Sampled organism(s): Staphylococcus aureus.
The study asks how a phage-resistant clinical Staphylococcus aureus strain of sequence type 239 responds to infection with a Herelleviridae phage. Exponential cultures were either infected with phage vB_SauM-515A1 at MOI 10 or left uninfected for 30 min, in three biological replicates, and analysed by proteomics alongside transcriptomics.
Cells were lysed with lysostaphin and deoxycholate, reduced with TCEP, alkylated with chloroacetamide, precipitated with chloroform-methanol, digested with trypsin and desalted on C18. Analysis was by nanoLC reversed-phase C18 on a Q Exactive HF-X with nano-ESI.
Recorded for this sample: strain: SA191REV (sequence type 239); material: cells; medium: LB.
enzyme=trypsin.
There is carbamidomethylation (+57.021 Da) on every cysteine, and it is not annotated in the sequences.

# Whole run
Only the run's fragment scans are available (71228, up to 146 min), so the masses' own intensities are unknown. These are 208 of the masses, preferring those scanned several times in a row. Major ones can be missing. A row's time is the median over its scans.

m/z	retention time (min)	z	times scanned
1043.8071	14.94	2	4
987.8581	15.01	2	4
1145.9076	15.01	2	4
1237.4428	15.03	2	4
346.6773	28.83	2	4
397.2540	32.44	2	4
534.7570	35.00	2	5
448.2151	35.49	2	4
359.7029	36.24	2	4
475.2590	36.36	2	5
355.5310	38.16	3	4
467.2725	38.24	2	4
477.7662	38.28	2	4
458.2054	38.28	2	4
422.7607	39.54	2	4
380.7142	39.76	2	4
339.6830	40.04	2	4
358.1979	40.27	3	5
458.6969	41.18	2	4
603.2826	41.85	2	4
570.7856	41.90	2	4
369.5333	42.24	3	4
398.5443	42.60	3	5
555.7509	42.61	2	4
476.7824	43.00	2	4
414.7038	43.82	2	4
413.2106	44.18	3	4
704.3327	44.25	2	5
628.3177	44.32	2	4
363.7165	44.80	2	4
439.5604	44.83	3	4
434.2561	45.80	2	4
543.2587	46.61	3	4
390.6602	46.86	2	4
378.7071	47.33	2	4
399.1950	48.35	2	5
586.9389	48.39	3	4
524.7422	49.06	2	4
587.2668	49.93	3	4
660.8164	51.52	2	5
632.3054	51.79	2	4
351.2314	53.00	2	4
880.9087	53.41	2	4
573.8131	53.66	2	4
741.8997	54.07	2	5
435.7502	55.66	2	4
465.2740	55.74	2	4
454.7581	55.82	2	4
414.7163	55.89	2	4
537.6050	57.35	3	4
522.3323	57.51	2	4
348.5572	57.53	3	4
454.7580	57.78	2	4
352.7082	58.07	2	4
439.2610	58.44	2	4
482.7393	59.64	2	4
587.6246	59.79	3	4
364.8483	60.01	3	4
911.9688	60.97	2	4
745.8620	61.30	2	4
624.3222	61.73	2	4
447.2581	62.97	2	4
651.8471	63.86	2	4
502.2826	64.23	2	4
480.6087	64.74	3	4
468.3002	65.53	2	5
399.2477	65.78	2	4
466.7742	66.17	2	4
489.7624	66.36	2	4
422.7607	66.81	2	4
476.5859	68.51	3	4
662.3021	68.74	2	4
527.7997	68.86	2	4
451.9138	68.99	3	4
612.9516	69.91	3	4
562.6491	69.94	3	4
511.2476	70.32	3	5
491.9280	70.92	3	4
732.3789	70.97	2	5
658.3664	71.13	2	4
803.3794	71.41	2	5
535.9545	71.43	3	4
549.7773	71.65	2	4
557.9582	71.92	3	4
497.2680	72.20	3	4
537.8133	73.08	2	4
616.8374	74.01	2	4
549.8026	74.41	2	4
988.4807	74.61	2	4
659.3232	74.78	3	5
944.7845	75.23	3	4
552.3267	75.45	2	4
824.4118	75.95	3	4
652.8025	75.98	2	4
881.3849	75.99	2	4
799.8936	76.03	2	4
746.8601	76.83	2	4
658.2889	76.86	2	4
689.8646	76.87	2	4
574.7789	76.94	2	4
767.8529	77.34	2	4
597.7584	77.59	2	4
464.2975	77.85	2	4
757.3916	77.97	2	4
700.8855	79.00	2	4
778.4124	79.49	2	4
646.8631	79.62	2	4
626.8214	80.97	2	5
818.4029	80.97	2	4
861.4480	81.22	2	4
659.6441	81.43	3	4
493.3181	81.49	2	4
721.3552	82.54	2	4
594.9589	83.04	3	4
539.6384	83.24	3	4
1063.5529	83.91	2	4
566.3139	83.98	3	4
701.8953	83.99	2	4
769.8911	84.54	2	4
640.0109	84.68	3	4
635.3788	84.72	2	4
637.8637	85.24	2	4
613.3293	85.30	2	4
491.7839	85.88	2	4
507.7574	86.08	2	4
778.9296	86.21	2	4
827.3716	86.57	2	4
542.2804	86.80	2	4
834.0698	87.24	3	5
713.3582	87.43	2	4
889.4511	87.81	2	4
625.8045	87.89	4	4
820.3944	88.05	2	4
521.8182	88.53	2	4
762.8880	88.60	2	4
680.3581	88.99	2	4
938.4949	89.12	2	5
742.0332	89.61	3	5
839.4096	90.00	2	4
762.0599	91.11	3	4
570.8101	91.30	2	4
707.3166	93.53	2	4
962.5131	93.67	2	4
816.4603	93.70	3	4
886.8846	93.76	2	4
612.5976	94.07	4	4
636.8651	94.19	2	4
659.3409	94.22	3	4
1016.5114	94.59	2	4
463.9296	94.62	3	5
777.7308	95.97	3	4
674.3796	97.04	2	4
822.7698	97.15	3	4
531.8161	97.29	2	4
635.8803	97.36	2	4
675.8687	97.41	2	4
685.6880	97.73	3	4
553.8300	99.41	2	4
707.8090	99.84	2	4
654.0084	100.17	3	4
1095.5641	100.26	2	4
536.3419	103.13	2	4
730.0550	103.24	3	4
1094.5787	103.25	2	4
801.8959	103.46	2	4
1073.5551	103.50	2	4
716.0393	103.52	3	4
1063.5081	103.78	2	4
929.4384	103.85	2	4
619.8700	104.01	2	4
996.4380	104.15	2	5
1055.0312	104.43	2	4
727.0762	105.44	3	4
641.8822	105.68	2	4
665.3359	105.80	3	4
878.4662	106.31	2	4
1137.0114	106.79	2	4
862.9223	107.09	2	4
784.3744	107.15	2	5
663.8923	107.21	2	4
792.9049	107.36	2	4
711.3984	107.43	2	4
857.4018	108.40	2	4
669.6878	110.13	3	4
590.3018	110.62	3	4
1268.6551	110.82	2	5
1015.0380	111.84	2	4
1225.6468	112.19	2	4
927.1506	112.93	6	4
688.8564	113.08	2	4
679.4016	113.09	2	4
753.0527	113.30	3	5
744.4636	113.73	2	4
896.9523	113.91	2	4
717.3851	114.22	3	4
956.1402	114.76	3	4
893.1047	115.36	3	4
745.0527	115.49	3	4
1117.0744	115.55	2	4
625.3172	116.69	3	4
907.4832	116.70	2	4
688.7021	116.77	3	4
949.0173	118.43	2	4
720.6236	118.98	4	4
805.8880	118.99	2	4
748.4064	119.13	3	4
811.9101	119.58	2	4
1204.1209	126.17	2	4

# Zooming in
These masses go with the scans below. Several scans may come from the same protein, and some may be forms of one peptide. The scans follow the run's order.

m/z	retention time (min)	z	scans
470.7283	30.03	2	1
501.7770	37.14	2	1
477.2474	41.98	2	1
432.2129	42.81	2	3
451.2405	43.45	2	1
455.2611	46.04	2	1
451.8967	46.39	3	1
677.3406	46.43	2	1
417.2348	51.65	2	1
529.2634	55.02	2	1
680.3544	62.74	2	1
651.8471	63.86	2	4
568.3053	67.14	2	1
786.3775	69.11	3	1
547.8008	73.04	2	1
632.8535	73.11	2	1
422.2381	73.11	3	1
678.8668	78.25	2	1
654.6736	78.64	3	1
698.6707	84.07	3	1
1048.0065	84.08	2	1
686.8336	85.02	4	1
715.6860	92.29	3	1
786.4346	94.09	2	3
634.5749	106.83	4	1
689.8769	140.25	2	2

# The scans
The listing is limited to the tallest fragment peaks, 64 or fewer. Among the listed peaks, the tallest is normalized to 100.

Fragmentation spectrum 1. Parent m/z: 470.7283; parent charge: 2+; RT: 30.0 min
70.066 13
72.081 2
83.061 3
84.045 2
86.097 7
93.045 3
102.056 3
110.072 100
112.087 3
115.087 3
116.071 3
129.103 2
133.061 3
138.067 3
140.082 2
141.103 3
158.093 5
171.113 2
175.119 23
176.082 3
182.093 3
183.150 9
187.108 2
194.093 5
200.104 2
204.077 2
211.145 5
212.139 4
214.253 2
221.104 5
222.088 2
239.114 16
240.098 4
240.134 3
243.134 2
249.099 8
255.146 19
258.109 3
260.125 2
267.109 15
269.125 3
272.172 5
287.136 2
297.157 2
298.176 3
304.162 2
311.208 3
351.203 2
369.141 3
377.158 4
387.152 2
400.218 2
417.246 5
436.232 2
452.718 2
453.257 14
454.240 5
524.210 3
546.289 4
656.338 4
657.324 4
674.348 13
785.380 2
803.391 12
Proposed peptides: {"HEQELER": "near certain"}
Source protein: Ribonuclease Y (rny, P67277)
Fragment assignments: 84.045 is imm(E-H2O), 86.097 is imm(L/I), 102.056 is imm(E), 110.072 is imm(H), 112.087 is imm(R-NH3), 158.093 is y1-NH3, 175.119 is y1, 239.114 is a2, 240.098 is internal EQ-H2O, 243.134 is internal EL, 249.099 is b2-H2O, 258.109 is internal EQ, 267.109 is b2, 287.136 is y2-NH3, 304.162 is y2, 369.141 is internal EQE-H2O, 377.158 is b3-H2O, 387.152 is internal EQE, 400.218 is y3-NH3, 417.246 is y3, 524.210 is b4, 546.289 is y4, 656.338 is y5-H2O, 657.324 is y5-NH3, 674.348 is y5, 785.380 is y6-H2O, 803.391 is y6

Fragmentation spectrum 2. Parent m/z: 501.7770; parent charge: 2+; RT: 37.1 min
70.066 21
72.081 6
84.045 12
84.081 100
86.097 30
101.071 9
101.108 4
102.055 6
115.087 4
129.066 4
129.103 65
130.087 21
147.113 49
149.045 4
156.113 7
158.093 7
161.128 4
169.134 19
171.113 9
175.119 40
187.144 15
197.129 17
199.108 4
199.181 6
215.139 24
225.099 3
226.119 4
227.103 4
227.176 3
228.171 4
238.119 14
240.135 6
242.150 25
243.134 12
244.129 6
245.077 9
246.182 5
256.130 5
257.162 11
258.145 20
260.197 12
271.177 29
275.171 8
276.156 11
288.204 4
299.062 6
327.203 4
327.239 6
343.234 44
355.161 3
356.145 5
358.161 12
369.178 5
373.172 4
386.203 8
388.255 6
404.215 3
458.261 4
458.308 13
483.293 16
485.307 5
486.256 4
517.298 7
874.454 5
Proposed peptides: {"KDEILEQK": "near certain"}
Source protein: Ribonuclease Y (rny, P67277)
Fragment assignments: 84.045 is imm(E-H2O), 84.081 is imm(K-NH3), 86.097 is imm(L/I), 101.071 is imm(Q), 101.108 is a1, 102.055 is imm(E), 129.103 is y1-H2O, 130.087 is y1-NH3, 147.113 is y1, 226.119 is b2-H2O, 227.103 is b2-NH3, 244.129 is b2, 257.162 is y2-H2O, 258.145 is y2-NH3, 275.171 is y2, 355.161 is b3-H2O, 356.145 is b3-NH3, 358.161 is internal DEI, 373.172 is b3, 386.203 is y3-H2O, 404.215 is y3, 458.261 is a4, 486.256 is b4, 517.298 is y4, 874.454 is y7

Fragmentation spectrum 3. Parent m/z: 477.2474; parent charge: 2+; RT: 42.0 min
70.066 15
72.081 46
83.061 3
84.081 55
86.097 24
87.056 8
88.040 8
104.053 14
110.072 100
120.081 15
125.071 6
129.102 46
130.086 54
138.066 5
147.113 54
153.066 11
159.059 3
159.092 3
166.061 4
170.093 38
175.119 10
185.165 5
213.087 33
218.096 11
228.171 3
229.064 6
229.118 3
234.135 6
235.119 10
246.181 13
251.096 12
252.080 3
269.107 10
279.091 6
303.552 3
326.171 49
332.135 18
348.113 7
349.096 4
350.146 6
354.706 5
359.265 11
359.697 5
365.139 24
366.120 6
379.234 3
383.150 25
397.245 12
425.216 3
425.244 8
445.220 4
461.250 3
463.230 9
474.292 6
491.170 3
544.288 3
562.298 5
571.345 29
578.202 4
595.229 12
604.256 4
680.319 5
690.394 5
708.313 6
Proposed peptides: {"NMHPDLVK": "near certain"}
Source protein: Ribonuclease Y (rny, P67277)
Fragment assignments: 70.066 is imm(P), 72.081 is imm(V), 84.081 is imm(K-NH3), 86.097 is imm(L/I), 87.056 is a1, 88.040 is imm(D), 104.053 is imm(M), 110.072 is imm(H), 129.102 is y1-H2O, 130.086 is y1-NH3, 147.113 is y1, 213.087 is internal PD, 218.096 is a2, 228.171 is y2-H2O, 229.064 is b2-NH3, 229.118 is internal DL, 235.119 is internal HP, 246.181 is y2, 269.107 is internal MH, 326.171 is internal PDL, 350.146 is internal HPD, 354.706 is y6++, 359.265 is y3, 365.139 is b3-H2O, 366.120 is b3-NH3, 383.150 is b3, 463.230 is internal HPDL, 474.292 is y4, 571.345 is y5, 578.202 is b5-NH3, 595.229 is b5, 680.319 is a6, 690.394 is y6-H2O, 708.313 is b6

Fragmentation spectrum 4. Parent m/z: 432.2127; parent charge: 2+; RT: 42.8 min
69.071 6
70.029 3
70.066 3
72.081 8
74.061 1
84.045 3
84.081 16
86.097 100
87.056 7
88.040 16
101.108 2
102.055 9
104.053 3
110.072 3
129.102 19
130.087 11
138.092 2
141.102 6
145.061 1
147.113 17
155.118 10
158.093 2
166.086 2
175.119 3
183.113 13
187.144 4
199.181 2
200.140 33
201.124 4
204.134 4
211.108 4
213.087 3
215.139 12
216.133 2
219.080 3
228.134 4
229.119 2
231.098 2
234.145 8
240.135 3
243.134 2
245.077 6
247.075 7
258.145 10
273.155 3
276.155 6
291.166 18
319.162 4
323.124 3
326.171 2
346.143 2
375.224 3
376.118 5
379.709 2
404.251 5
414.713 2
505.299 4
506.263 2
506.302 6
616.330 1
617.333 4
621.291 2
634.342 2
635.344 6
Proposed peptides: {"IEDMVEK": "near certain"}
Source protein: Ribonuclease Y (rny, P67277)
Fragment assignments: 72.081 is imm(V), 84.045 is imm(E-H2O), 84.081 is imm(K-NH3), 86.097 is imm(L/I), 88.040 is imm(D), 101.108 is imm(K), 102.055 is imm(E), 104.053 is imm(M), 129.102 is y1-H2O, 130.087 is y1-NH3, 147.113 is y1, 215.139 is a2, 243.134 is b2, 258.145 is y2-H2O, 276.155 is y2, 346.143 is internal DMV, 375.224 is y3, 376.118 is internal EDM, 506.263 is y4, 621.291 is y5

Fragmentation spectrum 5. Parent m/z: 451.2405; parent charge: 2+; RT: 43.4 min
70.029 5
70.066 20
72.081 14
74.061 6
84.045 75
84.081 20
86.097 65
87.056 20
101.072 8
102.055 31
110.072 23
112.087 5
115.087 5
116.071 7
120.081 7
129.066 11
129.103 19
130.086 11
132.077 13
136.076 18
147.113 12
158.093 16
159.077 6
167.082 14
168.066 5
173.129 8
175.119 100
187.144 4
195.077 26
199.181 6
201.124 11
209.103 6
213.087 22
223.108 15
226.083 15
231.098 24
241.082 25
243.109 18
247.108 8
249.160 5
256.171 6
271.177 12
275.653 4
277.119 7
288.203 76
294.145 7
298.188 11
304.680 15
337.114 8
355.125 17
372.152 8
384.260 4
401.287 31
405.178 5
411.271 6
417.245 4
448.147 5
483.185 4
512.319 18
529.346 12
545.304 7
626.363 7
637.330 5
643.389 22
Proposed peptides: {"EENQILR": "near certain"}
Source protein: Ribonuclease Y (rny, P67277)
Fragment assignments: 84.045 is imm(E-H2O), 86.097 is imm(L/I), 87.056 is imm(N), 101.072 is imm(Q), 102.055 is a1, 112.087 is imm(R-NH3), 158.093 is y1-NH3, 175.119 is y1, 231.098 is a2, 241.082 is b2-H2O, 243.109 is internal NQ, 271.177 is y2-NH3, 288.203 is y2, 355.125 is b3-H2O, 372.152 is internal ENQ, 384.260 is y3-NH3, 401.287 is y3, 483.185 is b4-H2O, 512.319 is y4-NH3, 529.346 is y4, 626.363 is y5-NH3, 643.389 is y5

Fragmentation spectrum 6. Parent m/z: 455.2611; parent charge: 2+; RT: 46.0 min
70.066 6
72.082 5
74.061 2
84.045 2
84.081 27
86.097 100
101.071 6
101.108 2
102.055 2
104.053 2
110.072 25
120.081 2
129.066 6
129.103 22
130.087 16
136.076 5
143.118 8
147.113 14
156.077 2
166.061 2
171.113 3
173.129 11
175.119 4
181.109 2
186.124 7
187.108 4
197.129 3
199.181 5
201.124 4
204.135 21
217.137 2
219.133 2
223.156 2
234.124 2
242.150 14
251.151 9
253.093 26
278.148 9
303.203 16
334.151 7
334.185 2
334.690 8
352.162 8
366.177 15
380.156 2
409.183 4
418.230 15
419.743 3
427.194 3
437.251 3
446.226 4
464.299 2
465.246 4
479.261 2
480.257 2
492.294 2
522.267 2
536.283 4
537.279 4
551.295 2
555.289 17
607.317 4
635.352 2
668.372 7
Proposed peptides: {"AGLLHDVGK": "near certain"}
Source protein: Ribonuclease Y (rny, P67277)
Fragment assignments: 72.082 is imm(V), 84.081 is imm(K-NH3), 86.097 is imm(L/I), 101.071 is a2, 101.108 is imm(K), 110.072 is imm(H), 129.066 is b2, 129.103 is y1-H2O, 130.087 is y1-NH3, 143.118 is internal GL-CO, 147.113 is y1, 171.113 is internal GL, 186.124 is y2-H2O, 187.108 is y2-NH3, 204.135 is y2, 223.156 is internal LH-CO, 242.150 is b3, 251.151 is internal LH, 253.093 is internal HD, 278.148 is y5++, 303.203 is y3, 334.690 is y6++, 352.162 is internal HDV, 366.177 is internal LHD, 409.183 is internal HDVG, 418.230 is y4, 419.743 is y8++, 464.299 is a5, 465.246 is internal LHDV, 479.261 is internal LLHD, 492.294 is b5, 537.279 is y5-H2O, 555.289 is y5, 607.317 is b6, 668.372 is y6

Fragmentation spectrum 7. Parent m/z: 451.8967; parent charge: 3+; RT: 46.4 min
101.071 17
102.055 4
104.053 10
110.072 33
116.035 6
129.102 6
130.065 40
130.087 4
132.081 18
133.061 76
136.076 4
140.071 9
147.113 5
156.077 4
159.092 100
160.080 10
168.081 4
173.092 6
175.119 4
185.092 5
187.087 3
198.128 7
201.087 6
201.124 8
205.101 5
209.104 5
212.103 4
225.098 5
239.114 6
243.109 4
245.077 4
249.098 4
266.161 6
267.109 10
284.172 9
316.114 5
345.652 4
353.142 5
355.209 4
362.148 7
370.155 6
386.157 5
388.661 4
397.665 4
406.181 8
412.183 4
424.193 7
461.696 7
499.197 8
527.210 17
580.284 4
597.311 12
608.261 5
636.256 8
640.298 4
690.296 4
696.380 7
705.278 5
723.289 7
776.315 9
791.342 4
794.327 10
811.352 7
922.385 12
Proposed peptides: {"QTAEDIVNQAHK": "very likely"}
Source protein: Ribonuclease Y (rny, P67277)
Fragment assignments: 101.071 is a1, 102.055 is imm(E), 110.072 is imm(H), 129.102 is y1-H2O, 130.087 is y1-NH3, 147.113 is y1, 212.103 is b2-H2O, 266.161 is y2-H2O, 284.172 is y2, 355.209 is y3, 412.183 is b4-H2O, 527.210 is b5-H2O, 580.284 is y5-NH3, 597.311 is y5, 640.298 is b6-H2O, 696.380 is y6

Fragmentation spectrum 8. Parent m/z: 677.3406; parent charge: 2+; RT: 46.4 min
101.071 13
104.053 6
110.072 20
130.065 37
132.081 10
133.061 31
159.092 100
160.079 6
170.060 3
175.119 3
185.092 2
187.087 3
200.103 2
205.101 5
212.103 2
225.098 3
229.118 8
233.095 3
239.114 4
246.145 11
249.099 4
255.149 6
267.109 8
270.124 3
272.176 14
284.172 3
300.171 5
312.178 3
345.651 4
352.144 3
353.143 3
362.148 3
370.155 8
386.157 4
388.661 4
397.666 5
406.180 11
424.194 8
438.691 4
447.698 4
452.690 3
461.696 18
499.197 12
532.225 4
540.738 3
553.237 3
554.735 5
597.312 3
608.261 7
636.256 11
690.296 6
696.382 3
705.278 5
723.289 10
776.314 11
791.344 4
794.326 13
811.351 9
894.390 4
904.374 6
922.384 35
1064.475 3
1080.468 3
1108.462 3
The same neutral mass as scan 7, at another charge and at about the same time. Shared peaks include scan 7's y2, y5 and y6.
Proposed peptides: {"QTAEDIVNQAHK": "very likely"}
Source protein: Ribonuclease Y (rny, P67277)
Fragment assignments: 101.071 is a1, 110.072 is imm(H), 212.103 is b2-H2O, 284.172 is y2, 597.312 is y5, 696.382 is y6

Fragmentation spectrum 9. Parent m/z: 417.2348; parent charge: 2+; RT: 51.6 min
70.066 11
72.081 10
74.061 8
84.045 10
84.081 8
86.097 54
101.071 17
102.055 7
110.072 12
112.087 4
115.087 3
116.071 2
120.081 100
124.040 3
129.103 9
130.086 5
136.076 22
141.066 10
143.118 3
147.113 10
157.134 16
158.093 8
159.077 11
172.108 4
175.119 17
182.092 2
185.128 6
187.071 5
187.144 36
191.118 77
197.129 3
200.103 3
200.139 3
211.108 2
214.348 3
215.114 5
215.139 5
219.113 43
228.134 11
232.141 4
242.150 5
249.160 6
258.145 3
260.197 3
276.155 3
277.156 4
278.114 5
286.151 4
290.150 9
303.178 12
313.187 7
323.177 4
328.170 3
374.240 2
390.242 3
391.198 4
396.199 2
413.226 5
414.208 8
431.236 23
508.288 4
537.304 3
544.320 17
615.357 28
Proposed peptides: {"AFAIQAGR": "near certain"}
Source protein: Ribonuclease Y (rny, P67277)
Fragment assignments: 84.045 is imm(Q-NH3), 86.097 is imm(L/I), 101.071 is imm(Q), 112.087 is imm(R-NH3), 120.081 is imm(F), 157.134 is internal AI-CO, 158.093 is y1-NH3, 172.108 is internal QA-CO, 175.119 is y1, 185.128 is internal AI, 191.118 is a2, 200.103 is internal QA, 215.114 is y2-NH3, 219.113 is b2, 232.141 is y2, 242.150 is internal IQ, 286.151 is y3-NH3, 290.150 is b3, 303.178 is y3, 313.187 is internal AIQ, 413.226 is y4-H2O, 414.208 is y4-NH3, 431.236 is y4, 544.320 is y5, 615.357 is y6

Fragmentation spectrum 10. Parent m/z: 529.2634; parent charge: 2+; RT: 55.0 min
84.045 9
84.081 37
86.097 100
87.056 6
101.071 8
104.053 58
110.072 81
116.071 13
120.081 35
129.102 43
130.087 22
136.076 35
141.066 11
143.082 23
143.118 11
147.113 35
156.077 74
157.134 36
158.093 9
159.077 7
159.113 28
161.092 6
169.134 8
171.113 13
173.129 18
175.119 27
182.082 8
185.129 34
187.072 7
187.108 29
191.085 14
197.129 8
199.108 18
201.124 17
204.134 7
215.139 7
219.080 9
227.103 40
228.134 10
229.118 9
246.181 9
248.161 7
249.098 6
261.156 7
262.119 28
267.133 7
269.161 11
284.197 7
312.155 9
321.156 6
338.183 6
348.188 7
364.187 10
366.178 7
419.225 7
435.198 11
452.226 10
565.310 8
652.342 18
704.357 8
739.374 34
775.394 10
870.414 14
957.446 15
Proposed peptides: {"VSMSSINYR at M+1": "near certain"}
Source protein: GntR family transcriptional regulator (CNH36_00465, A0A133QB66)
Fragment assignments: 86.097 is imm(L/I), 87.056 is imm(N), 104.053 is imm(M), 136.076 is imm(Y), 158.093 is y1-NH3, 159.113 is a2, 175.119 is y1, 187.108 is b2, 321.156 is y2-NH3, 338.183 is y2, 435.198 is y3-NH3, 452.226 is y3, 565.310 is y4, 652.342 is y5, 739.374 is y6, 870.414 is y7, 957.446 is y8

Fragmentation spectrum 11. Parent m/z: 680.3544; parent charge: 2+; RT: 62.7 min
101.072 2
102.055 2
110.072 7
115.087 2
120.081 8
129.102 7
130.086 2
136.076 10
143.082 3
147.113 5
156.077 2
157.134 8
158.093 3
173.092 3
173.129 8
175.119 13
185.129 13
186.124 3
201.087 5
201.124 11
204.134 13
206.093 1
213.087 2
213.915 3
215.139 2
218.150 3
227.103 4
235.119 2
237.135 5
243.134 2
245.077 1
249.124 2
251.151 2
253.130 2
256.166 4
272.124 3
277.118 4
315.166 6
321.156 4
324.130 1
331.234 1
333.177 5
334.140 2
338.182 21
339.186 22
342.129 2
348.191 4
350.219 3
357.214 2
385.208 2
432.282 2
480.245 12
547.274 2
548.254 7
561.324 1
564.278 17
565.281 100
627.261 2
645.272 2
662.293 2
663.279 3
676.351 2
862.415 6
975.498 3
Proposed peptides: {"LAAELGEDETLAK": "near certain"}
Source protein: Ribonuclease Y (rny, P67277)
Fragment assignments: 102.055 is imm(E), 129.102 is y1-H2O, 130.086 is y1-NH3, 147.113 is y1, 157.134 is a2, 185.129 is b2, 201.124 is y2-NH3, 218.150 is y2, 256.166 is b3, 331.234 is y3, 357.214 is a4, 385.208 is b4, 432.282 is y4, 561.324 is y5, 676.351 is y6, 862.415 is y8, 975.498 is y9

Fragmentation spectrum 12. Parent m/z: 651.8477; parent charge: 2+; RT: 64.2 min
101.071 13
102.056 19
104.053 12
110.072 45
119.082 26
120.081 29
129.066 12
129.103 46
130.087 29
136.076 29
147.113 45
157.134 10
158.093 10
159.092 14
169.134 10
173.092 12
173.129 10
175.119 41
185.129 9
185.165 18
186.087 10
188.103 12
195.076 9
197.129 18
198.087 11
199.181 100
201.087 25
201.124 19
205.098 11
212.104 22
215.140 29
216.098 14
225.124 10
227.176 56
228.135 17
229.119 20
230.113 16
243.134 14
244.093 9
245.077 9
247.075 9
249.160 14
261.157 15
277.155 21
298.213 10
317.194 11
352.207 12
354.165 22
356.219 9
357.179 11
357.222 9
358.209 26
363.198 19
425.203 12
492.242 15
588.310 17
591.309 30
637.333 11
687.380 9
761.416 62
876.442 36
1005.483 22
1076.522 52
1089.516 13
Proposed peptides: {"LLAEDGIVESTR": "near certain"}
Source protein: GntR family transcriptional regulator (CNH36_00465, A0A133QB66)
Fragment assignments: 102.056 is imm(E), 158.093 is y1-NH3, 175.119 is y1, 199.181 is a2, 227.176 is b2, 298.213 is b3, 363.198 is y3, 492.242 is y4, 591.309 is y5, 761.416 is y7, 876.442 is y8, 1005.483 is y9, 1076.522 is y10

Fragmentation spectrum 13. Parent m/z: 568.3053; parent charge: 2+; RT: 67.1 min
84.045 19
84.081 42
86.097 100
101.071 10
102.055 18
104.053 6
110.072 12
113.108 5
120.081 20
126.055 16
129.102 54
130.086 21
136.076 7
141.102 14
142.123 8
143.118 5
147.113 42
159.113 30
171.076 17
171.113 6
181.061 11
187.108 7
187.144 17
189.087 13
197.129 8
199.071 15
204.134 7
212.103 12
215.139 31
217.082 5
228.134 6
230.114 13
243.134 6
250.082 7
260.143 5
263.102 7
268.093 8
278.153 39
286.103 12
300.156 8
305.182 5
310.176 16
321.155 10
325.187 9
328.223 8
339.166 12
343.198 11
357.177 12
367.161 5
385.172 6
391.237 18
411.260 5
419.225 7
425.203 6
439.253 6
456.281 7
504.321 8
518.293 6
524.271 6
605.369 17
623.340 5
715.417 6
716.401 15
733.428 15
Proposed peptides: {"ESSVQTLIMK": "near certain"}
Source protein: Ribonuclease Y (rny, P67277)
Fragment assignments: 84.045 is imm(E-H2O), 84.081 is imm(K-NH3), 86.097 is imm(L/I), 101.071 is imm(Q), 102.055 is a1, 104.053 is imm(M), 129.102 is y1-H2O, 130.086 is y1-NH3, 147.113 is y1, 189.087 is a2, 199.071 is b2-H2O, 217.082 is b2, 260.143 is y2-H2O, 278.153 is y2, 286.103 is b3-H2O, 325.187 is internal QTL-H2O, 328.223 is internal TLI, 343.198 is internal QTL, 385.172 is b4-H2O, 391.237 is y3, 456.281 is internal QTLI, 504.321 is y4, 605.369 is y5, 715.417 is y6-H2O, 716.401 is y6-NH3, 733.428 is y6

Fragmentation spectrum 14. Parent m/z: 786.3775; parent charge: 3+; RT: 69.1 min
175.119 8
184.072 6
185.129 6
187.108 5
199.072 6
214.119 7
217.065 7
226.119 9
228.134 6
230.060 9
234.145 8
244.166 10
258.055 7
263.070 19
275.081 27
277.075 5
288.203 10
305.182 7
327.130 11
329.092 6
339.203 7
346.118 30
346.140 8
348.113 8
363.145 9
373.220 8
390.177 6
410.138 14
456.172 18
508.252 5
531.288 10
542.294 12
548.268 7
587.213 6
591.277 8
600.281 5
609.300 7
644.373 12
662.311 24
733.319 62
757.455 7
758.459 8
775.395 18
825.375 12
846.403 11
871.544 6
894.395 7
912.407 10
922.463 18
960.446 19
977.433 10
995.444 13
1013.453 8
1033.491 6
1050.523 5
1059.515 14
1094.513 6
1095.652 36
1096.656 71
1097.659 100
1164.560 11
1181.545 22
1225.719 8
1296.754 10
Proposed peptides: {"LAADHTSESTVSVVNLPNDEMK": "near certain"}
Source protein: Ribonuclease Y (rny, P67277)
Fragment assignments: 185.129 is b2, 327.130 is internal PND, 456.172 is internal PNDE, 508.252 is b5, 587.213 is internal PNDEM, 591.277 is b12-H2O++, 600.281 is b12++, 609.300 is b6, 733.319 is y6, 825.375 is b8, 846.403 is y7, 894.395 is b9-H2O, 912.407 is b9, 960.446 is y8, 995.444 is b10-H2O, 1013.453 is b10, 1059.515 is y9, 1094.513 is b11-H2O, 1181.545 is b12-H2O
Further peaks fit a co-eluting peptide: CNAQPQLIIGTPTR, 2+, precursor 784.91. Ions: 175.119 is y1, 275.081 is b2, 346.118 is b3, 373.220 is y3, 531.288 is y5, 644.373 is y6, 757.455 is y7, 1095.652 is y10

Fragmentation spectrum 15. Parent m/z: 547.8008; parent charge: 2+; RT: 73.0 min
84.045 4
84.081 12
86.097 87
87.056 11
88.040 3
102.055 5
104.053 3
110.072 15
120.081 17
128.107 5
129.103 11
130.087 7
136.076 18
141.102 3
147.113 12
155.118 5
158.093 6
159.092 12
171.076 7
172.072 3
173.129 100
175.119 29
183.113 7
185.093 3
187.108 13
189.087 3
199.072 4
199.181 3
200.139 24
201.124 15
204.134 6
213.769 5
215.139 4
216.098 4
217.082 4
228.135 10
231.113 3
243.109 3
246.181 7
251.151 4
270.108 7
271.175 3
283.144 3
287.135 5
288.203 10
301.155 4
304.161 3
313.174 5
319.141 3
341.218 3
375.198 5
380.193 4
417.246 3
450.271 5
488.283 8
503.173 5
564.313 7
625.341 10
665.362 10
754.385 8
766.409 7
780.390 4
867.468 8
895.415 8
Proposed peptides: {"NLLEHLAER": "near certain"}
Source protein: Dihydroneopterin aldolase (folB, P64145)
Fragment assignments: 84.045 is imm(E-H2O), 86.097 is imm(L/I), 87.056 is a1, 102.055 is imm(E), 110.072 is imm(H), 158.093 is y1-NH3, 175.119 is y1, 200.139 is a2, 228.135 is b2, 287.135 is y2-NH3, 304.161 is y2, 313.174 is y5++, 341.218 is b3, 375.198 is y3, 380.193 is internal LEH, 488.283 is y4, 625.341 is y5, 754.385 is y6, 867.468 is y7

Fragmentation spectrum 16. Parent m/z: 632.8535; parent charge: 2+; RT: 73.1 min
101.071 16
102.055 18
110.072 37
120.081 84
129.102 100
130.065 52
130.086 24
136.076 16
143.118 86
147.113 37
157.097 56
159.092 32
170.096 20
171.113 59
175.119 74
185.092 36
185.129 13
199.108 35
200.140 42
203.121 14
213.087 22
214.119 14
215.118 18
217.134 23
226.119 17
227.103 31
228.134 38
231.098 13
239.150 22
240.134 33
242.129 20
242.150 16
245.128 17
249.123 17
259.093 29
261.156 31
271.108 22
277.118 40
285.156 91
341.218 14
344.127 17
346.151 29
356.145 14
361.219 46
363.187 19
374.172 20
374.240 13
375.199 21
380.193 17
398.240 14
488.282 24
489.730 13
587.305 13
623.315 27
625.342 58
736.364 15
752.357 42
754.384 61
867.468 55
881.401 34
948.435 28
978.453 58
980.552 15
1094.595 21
Relative to scan 15, this peptide measures about 170.11 Da heavier. Recurring here: that scan's y1, y3, y4, y5, y6 and y7. Moved by the same mass: that scan's b2 to 398.240 (b4 here).
Proposed peptides: {"AVNLLEHLAER": "near certain"}
Source protein: Dihydroneopterin aldolase (folB, P64145)
Fragment assignments: 102.055 is imm(E), 110.072 is imm(H), 143.118 is a2, 171.113 is b2, 175.119 is y1, 285.156 is b3, 341.218 is internal NLL, 375.199 is y3, 380.193 is internal LEH, 398.240 is b4, 488.282 is y4, 625.342 is y5, 754.384 is y6, 867.468 is y7, 980.552 is y8, 1094.595 is y9

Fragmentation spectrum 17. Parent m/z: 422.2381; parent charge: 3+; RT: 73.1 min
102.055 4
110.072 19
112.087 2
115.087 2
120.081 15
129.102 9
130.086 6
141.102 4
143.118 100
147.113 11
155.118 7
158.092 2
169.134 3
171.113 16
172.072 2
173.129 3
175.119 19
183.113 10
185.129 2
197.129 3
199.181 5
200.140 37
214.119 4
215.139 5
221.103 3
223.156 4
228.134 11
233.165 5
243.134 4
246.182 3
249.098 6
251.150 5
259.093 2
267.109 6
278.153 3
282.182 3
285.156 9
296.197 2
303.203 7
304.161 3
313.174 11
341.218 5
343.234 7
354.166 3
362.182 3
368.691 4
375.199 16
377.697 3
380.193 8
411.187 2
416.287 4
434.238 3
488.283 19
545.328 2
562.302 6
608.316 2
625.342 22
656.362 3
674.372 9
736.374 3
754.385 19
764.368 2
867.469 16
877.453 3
Same neutral mass as scan 16, in a different charge state and at about the same time. Shared peaks include scan 16's b2, b3, y1, y3, y4, y5, y6 and y7.
Proposed peptides: {"AVNLLEHLAER": "near certain"}
Source protein: Dihydroneopterin aldolase (folB, P64145)
Fragment assignments: 102.055 is imm(E), 110.072 is imm(H), 112.087 is imm(R-NH3), 143.118 is a2, 158.092 is y1-NH3, 171.113 is b2, 175.119 is y1, 185.129 is internal LA, 200.140 is internal NL-CO, 214.119 is internal VN, 215.139 is internal LE-CO, 223.156 is internal HL-CO, 228.134 is internal NL, 243.134 is internal LE, 249.098 is internal EH-H2O, 251.150 is internal HL, 267.109 is internal EH, 285.156 is b3, 304.161 is y2, 313.174 is y5++, 341.218 is internal NLL, 362.182 is internal LEH-H2O, 368.691 is y6-H2O++, 375.199 is y3, 377.697 is y6++, 380.193 is internal LEH, 434.238 is y7++, 488.283 is y4, 608.316 is y5-NH3, 625.342 is y5, 736.374 is y6-H2O, 754.385 is y6, 867.469 is y7

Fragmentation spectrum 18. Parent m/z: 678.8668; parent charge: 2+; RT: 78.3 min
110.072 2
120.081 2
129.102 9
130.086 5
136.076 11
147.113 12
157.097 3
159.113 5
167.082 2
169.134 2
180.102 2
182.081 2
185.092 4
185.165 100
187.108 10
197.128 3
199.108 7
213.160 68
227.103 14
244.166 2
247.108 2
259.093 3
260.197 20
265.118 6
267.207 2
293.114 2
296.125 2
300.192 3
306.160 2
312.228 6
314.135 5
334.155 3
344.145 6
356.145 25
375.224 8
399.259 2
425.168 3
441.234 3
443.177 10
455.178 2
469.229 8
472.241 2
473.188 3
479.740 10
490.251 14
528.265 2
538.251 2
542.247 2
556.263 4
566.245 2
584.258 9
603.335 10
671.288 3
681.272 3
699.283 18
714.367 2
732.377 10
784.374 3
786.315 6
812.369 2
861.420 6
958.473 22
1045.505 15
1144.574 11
Proposed peptides: {"VIVSPEEIDDLK": "near certain"}
Source protein: Ribonuclease Y (rny, P67277)
Fragment assignments: 129.102 is y1-H2O, 130.086 is y1-NH3, 147.113 is y1, 157.097 is internal SP-CO, 159.113 is internal VS-CO, 167.082 is internal SP-H2O, 185.092 is internal SP, 185.165 is a2, 187.108 is internal VS, 199.108 is internal PE-CO, 213.160 is b2, 227.103 is internal PE, 259.093 is internal EE, 260.197 is y2, 296.125 is internal SPE-H2O, 300.192 is internal IVS, 312.228 is b3, 314.135 is internal SPE, 344.145 is internal IDD, 356.145 is internal PEE, 375.224 is y3, 399.259 is b4, 443.177 is internal SPEE, 469.229 is internal PEEI, 472.241 is y4-H2O, 473.188 is internal EIDD, 479.740 is y8++, 490.251 is y4, 584.258 is internal PEEID, 603.335 is y5, 699.283 is internal PEEIDD, 714.367 is y6-H2O, 732.377 is y6, 861.420 is y7, 958.473 is y8, 1045.505 is y9, 1144.574 is y10

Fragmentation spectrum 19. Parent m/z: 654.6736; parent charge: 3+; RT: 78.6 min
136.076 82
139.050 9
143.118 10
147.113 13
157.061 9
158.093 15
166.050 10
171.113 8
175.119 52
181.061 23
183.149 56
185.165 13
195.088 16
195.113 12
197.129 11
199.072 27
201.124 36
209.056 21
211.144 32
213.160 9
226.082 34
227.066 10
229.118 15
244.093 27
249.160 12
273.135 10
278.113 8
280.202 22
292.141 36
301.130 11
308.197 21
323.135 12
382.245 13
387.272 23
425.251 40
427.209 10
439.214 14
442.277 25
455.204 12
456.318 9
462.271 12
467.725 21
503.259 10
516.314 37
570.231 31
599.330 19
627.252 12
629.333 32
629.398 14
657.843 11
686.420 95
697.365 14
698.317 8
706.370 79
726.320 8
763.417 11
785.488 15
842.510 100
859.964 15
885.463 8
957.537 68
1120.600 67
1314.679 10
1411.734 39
Proposed peptides: {"ENPPIPGHYDGVGIEIVR": "near certain"}
Source protein: Dihydroneopterin aldolase (folB, P64145)
Fragment assignments: 136.076 is imm(Y), 143.118 is internal GI-CO, 158.093 is y1-NH3, 171.113 is internal GI, 175.119 is y1, 183.149 is internal PI-CO, 185.165 is internal IV-CO, 195.088 is internal GH, 195.113 is internal PP, 211.144 is internal PI, 213.160 is internal IV, 226.082 is b2-H2O, 227.066 is b2-NH3, 244.093 is b2, 273.135 is internal HY-CO, 292.141 is internal PGH, 301.130 is internal HY, 308.197 is internal PPI, 323.135 is b3-H2O, 387.272 is y3, 455.204 is internal PGHY, 462.271 is internal PPIPG, 516.314 is y4, 570.231 is internal PGHYD, 599.330 is internal PPIPGH, 627.252 is internal PGHYDG, 629.333 is y11++, 629.398 is y5, 657.843 is y12++, 686.420 is y6, 697.365 is y13-H2O++, 706.370 is y13++, 785.488 is y7, 842.510 is y8, 859.964 is y16++, 957.537 is y9, 1120.600 is y10, 1314.679 is y12, 1411.734 is y13

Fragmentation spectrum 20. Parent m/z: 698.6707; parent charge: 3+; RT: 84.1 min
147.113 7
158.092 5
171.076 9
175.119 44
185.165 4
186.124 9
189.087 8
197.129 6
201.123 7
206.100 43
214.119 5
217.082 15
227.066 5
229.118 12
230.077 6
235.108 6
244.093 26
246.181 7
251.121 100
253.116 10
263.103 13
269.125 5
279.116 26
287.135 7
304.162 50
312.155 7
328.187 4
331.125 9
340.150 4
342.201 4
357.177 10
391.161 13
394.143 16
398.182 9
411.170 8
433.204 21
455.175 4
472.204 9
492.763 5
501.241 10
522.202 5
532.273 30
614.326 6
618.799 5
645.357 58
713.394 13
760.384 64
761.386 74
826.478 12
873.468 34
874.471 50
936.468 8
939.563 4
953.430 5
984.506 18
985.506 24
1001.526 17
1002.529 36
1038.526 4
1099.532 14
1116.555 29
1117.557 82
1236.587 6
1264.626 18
Proposed peptides: {"TDNVIDTVHYGEVFEEVK": "very likely"}
Source protein: Dihydroneopterin aldolase (folB, P64145)
Fragment assignments: 147.113 is y1, 189.087 is a2, 217.082 is b2, 246.181 is y2, 331.125 is b3, 618.799 is y10++, 936.468 is y8, 1099.532 is y9, 1236.587 is y10
Further peaks fit a co-eluting peptide: MFDQLDIVEER, 2+, precursor 697.83. Ions: 175.119 is y1, 279.116 is b2, 304.162 is y2, 394.143 is b3, 433.204 is y3, 522.202 is b4, 532.273 is y4, 645.357 is y5, 760.384 is y6, 873.468 is y7, 1001.526 is y8, 1116.555 is y9

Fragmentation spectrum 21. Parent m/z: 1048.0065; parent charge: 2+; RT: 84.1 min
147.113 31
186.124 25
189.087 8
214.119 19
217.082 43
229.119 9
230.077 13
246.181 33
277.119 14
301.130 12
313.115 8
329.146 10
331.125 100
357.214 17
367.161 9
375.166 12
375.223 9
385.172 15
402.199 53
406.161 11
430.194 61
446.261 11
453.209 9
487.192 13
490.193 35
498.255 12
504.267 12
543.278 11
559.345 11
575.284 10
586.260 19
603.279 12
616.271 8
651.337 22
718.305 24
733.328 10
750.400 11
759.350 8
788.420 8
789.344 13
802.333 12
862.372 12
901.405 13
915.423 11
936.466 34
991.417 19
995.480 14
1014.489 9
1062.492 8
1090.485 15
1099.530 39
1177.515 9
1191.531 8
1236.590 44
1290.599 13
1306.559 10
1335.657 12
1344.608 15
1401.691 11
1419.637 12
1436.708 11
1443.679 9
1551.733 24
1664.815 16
Proposed peptides: {"TDNVIDTVHYGEVFEEVK at M+1": "near certain"}
Source protein: Dihydroneopterin aldolase (folB, P64145)
Fragment assignments: 147.113 is y1, 186.124 is internal NV-CO, 189.087 is a2, 214.119 is internal NV, 217.082 is b2, 229.119 is internal ID, 230.077 is internal DN, 246.181 is y2, 277.119 is internal FE, 301.130 is internal HY, 313.115 is b3-H2O, 329.146 is internal DNV, 331.125 is b3, 357.214 is y3-H2O, 375.223 is y3, 402.199 is a4, 406.161 is internal FEE, 430.194 is b4, 453.209 is internal DTVH, 487.192 is internal HYGE, 504.267 is y4, 543.278 is b5, 651.337 is y5, 750.400 is y6, 759.350 is b7, 936.466 is y8, 995.480 is b9, 1099.530 is y9, 1236.590 is y10, 1335.657 is y11, 1344.608 is b12, 1436.708 is y12, 1443.679 is b13, 1551.733 is y13, 1664.815 is y14

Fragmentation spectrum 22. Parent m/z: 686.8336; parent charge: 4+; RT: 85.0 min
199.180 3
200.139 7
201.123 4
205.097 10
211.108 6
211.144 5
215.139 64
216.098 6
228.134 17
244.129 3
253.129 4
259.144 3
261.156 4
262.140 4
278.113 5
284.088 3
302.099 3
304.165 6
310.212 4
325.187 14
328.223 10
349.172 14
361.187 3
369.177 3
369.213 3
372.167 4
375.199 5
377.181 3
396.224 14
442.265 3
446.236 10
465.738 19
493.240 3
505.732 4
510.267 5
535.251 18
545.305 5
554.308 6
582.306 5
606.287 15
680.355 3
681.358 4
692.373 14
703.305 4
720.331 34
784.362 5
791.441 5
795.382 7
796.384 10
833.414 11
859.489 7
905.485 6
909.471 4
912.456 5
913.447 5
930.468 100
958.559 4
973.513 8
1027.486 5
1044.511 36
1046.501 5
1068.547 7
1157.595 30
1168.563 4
Proposed peptides: none found

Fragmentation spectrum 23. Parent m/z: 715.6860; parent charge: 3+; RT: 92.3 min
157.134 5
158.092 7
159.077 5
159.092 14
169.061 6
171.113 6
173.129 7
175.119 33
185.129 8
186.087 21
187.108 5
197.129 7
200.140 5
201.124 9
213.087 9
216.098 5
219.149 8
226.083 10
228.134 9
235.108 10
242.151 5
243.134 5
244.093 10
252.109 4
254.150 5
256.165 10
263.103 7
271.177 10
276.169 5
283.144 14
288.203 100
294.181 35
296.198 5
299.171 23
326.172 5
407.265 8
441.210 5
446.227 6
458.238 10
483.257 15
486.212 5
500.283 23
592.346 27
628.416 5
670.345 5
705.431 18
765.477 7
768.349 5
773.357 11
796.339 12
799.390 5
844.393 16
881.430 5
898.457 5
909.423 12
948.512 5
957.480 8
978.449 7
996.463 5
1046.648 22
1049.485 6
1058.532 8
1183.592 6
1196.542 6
Proposed peptides: {"FYGYHGALSAENEIGQIFK at M+1": "very likely"}
Source protein: Dihydroneopterin aldolase (folB, P64145)
Fragment assignments: 242.151 is internal GAL, 276.169 is y2-H2O, 283.144 is a2, 294.181 is y2, 299.171 is internal IGQ, 407.265 is y3, 592.346 is y5, 705.431 is y6, 768.349 is b14-NH3++, 796.339 is b7, 881.430 is a8, 909.423 is b8, 948.512 is y8, 978.449 is b9-H2O, 996.463 is b9, 1049.485 is b10-H2O, 1196.542 is b11

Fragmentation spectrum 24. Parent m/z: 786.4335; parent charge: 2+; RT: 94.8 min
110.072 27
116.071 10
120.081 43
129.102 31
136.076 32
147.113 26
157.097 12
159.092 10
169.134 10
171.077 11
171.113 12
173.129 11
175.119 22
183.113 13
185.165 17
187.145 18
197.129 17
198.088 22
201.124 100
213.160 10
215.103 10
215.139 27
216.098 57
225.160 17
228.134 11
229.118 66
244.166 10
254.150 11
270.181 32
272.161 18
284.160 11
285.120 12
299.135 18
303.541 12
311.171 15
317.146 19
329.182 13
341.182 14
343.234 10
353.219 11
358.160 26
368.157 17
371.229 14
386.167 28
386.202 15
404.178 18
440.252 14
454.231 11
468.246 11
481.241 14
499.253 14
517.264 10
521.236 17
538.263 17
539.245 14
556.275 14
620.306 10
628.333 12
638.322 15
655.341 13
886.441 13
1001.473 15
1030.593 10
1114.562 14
Proposed peptides: {"VEEELSQDIAVLVK": "toss-up"}
Source protein: Ribonuclease Y (rny, P67277), if the peptide is right
Fragment assignments: 129.102 is y1-H2O, 147.113 is y1, 201.124 is a2, 229.118 is b2, 358.160 is b3

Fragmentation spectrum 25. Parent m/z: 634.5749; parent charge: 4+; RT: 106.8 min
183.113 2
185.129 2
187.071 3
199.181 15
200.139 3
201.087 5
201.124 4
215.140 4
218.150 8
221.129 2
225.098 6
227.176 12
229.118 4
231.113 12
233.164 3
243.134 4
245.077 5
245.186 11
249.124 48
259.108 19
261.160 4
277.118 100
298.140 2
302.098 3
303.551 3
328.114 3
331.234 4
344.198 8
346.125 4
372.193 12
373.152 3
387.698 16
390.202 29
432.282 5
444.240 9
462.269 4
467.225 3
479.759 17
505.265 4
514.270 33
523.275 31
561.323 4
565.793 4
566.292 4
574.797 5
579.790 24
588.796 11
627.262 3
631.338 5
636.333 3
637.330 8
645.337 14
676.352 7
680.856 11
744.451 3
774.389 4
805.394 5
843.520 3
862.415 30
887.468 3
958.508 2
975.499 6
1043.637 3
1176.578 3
Relative to scan 11, the neutral mass is about 1175.58 Da heavier. Recurring here: scan 11's y2, y3, y4, y5, y6, y8 and y9.
Proposed peptides: {"HSIEVAHLASMLAAELGEDETLAK": "near certain"}
Source protein: Ribonuclease Y (rny, P67277)
Fragment assignments: 185.129 is internal LA, 187.071 is internal GE, 200.139 is y2-H2O, 201.087 is internal AE, 201.124 is y2-NH3, 215.140 is internal TL, 218.150 is y2, 225.098 is b2, 229.118 is internal EV, 243.134 is internal IE, 245.077 is internal ED, 302.098 is internal GED, 328.114 is internal DET-H2O, 331.234 is y3, 346.125 is internal DET, 387.698 is b7++, 432.282 is y4, 444.240 is b8++, 467.225 is b4, 479.759 is b9++, 514.270 is b10-H2O++, 523.275 is b10++, 561.323 is y5, 566.292 is b5, 579.790 is b11-H2O++, 588.796 is b11++, 636.333 is b12-H2O++, 637.330 is b6, 645.337 is b12++, 676.352 is y6, 680.856 is b13++, 774.389 is b7, 805.394 is y7, 862.415 is y8, 887.468 is b8, 958.508 is b9, 975.499 is y9, 1176.578 is b11

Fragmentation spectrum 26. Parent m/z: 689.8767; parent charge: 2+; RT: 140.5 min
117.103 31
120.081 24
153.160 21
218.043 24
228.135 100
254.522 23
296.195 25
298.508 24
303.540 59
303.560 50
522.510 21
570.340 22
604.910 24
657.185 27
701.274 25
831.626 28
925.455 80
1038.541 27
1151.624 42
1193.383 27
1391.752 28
Proposed peptides: not identified

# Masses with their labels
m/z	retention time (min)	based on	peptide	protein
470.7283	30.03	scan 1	HEQELER	rny
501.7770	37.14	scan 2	KDEILEQK	rny
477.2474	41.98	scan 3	NMHPDLVK	rny
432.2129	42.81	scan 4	IEDMVEK	rny
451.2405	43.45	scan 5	EENQILR	rny
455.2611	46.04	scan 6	AGLLHDVGK	rny
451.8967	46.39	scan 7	QTAEDIVNQAHK	rny
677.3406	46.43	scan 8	QTAEDIVNQAHK	rny
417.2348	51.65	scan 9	AFAIQAGR	rny
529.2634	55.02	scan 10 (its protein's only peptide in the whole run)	VSMSSINYR at M+1	GntR family transcriptional regulator (A0A133QB66) (rests on one peptide)
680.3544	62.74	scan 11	LAAELGEDETLAK	rny
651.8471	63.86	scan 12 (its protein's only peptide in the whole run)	LLAEDGIVESTR	GntR family transcriptional regulator (A0A133QB66) (rests on one peptide)
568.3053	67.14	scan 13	ESSVQTLIMK	rny
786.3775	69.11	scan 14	LAADHTSESTVSVVNLPNDEMK	rny
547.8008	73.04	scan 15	NLLEHLAER	folB
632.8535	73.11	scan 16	AVNLLEHLAER	folB
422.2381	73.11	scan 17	AVNLLEHLAER	folB
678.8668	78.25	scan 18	VIVSPEEIDDLK	rny
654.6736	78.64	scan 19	ENPPIPGHYDGVGIEIVR	folB
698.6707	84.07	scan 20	TDNVIDTVHYGEVFEEVK	folB
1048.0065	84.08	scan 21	TDNVIDTVHYGEVFEEVK at M+1	folB
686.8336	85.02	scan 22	unknown	-
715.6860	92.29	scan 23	FYGYHGALSAENEIGQIFK at M+1	folB
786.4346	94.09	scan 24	VEEELSQDIAVLVK (uncertain)	rny, if the peptide is right
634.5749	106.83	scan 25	HSIEVAHLASMLAAELGEDETLAK	rny
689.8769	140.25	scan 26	unknown	-

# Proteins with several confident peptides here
- Scans 1, 2, 3, 4, 5, 6, 7, 8, 9, 11, 13, 14, 18 and 25: 13 peptides of Ribonuclease Y (rny, P67277). These scans cover residues 37-48, 63-69, 107-114, 129-145, 200-221, 283-289, 313-320, 338-361, 363-371, 460-467 and 471-482 of its 519 residues. Scan 24 may belong here too.
- Scans 10 and 12: 2 peptides of GntR family transcriptional regulator (CNH36_00465, A0A133QB66). These scans cover residues 58-69 and 102-110 of its 251 residues.
- Scans 15, 16, 17, 19, 20, 21 and 23: 5 peptides of Dihydroneopterin aldolase (folB, P64145). These scans cover residues 12-30, 45-62, 69-79 and 101-118 of its 121 residues.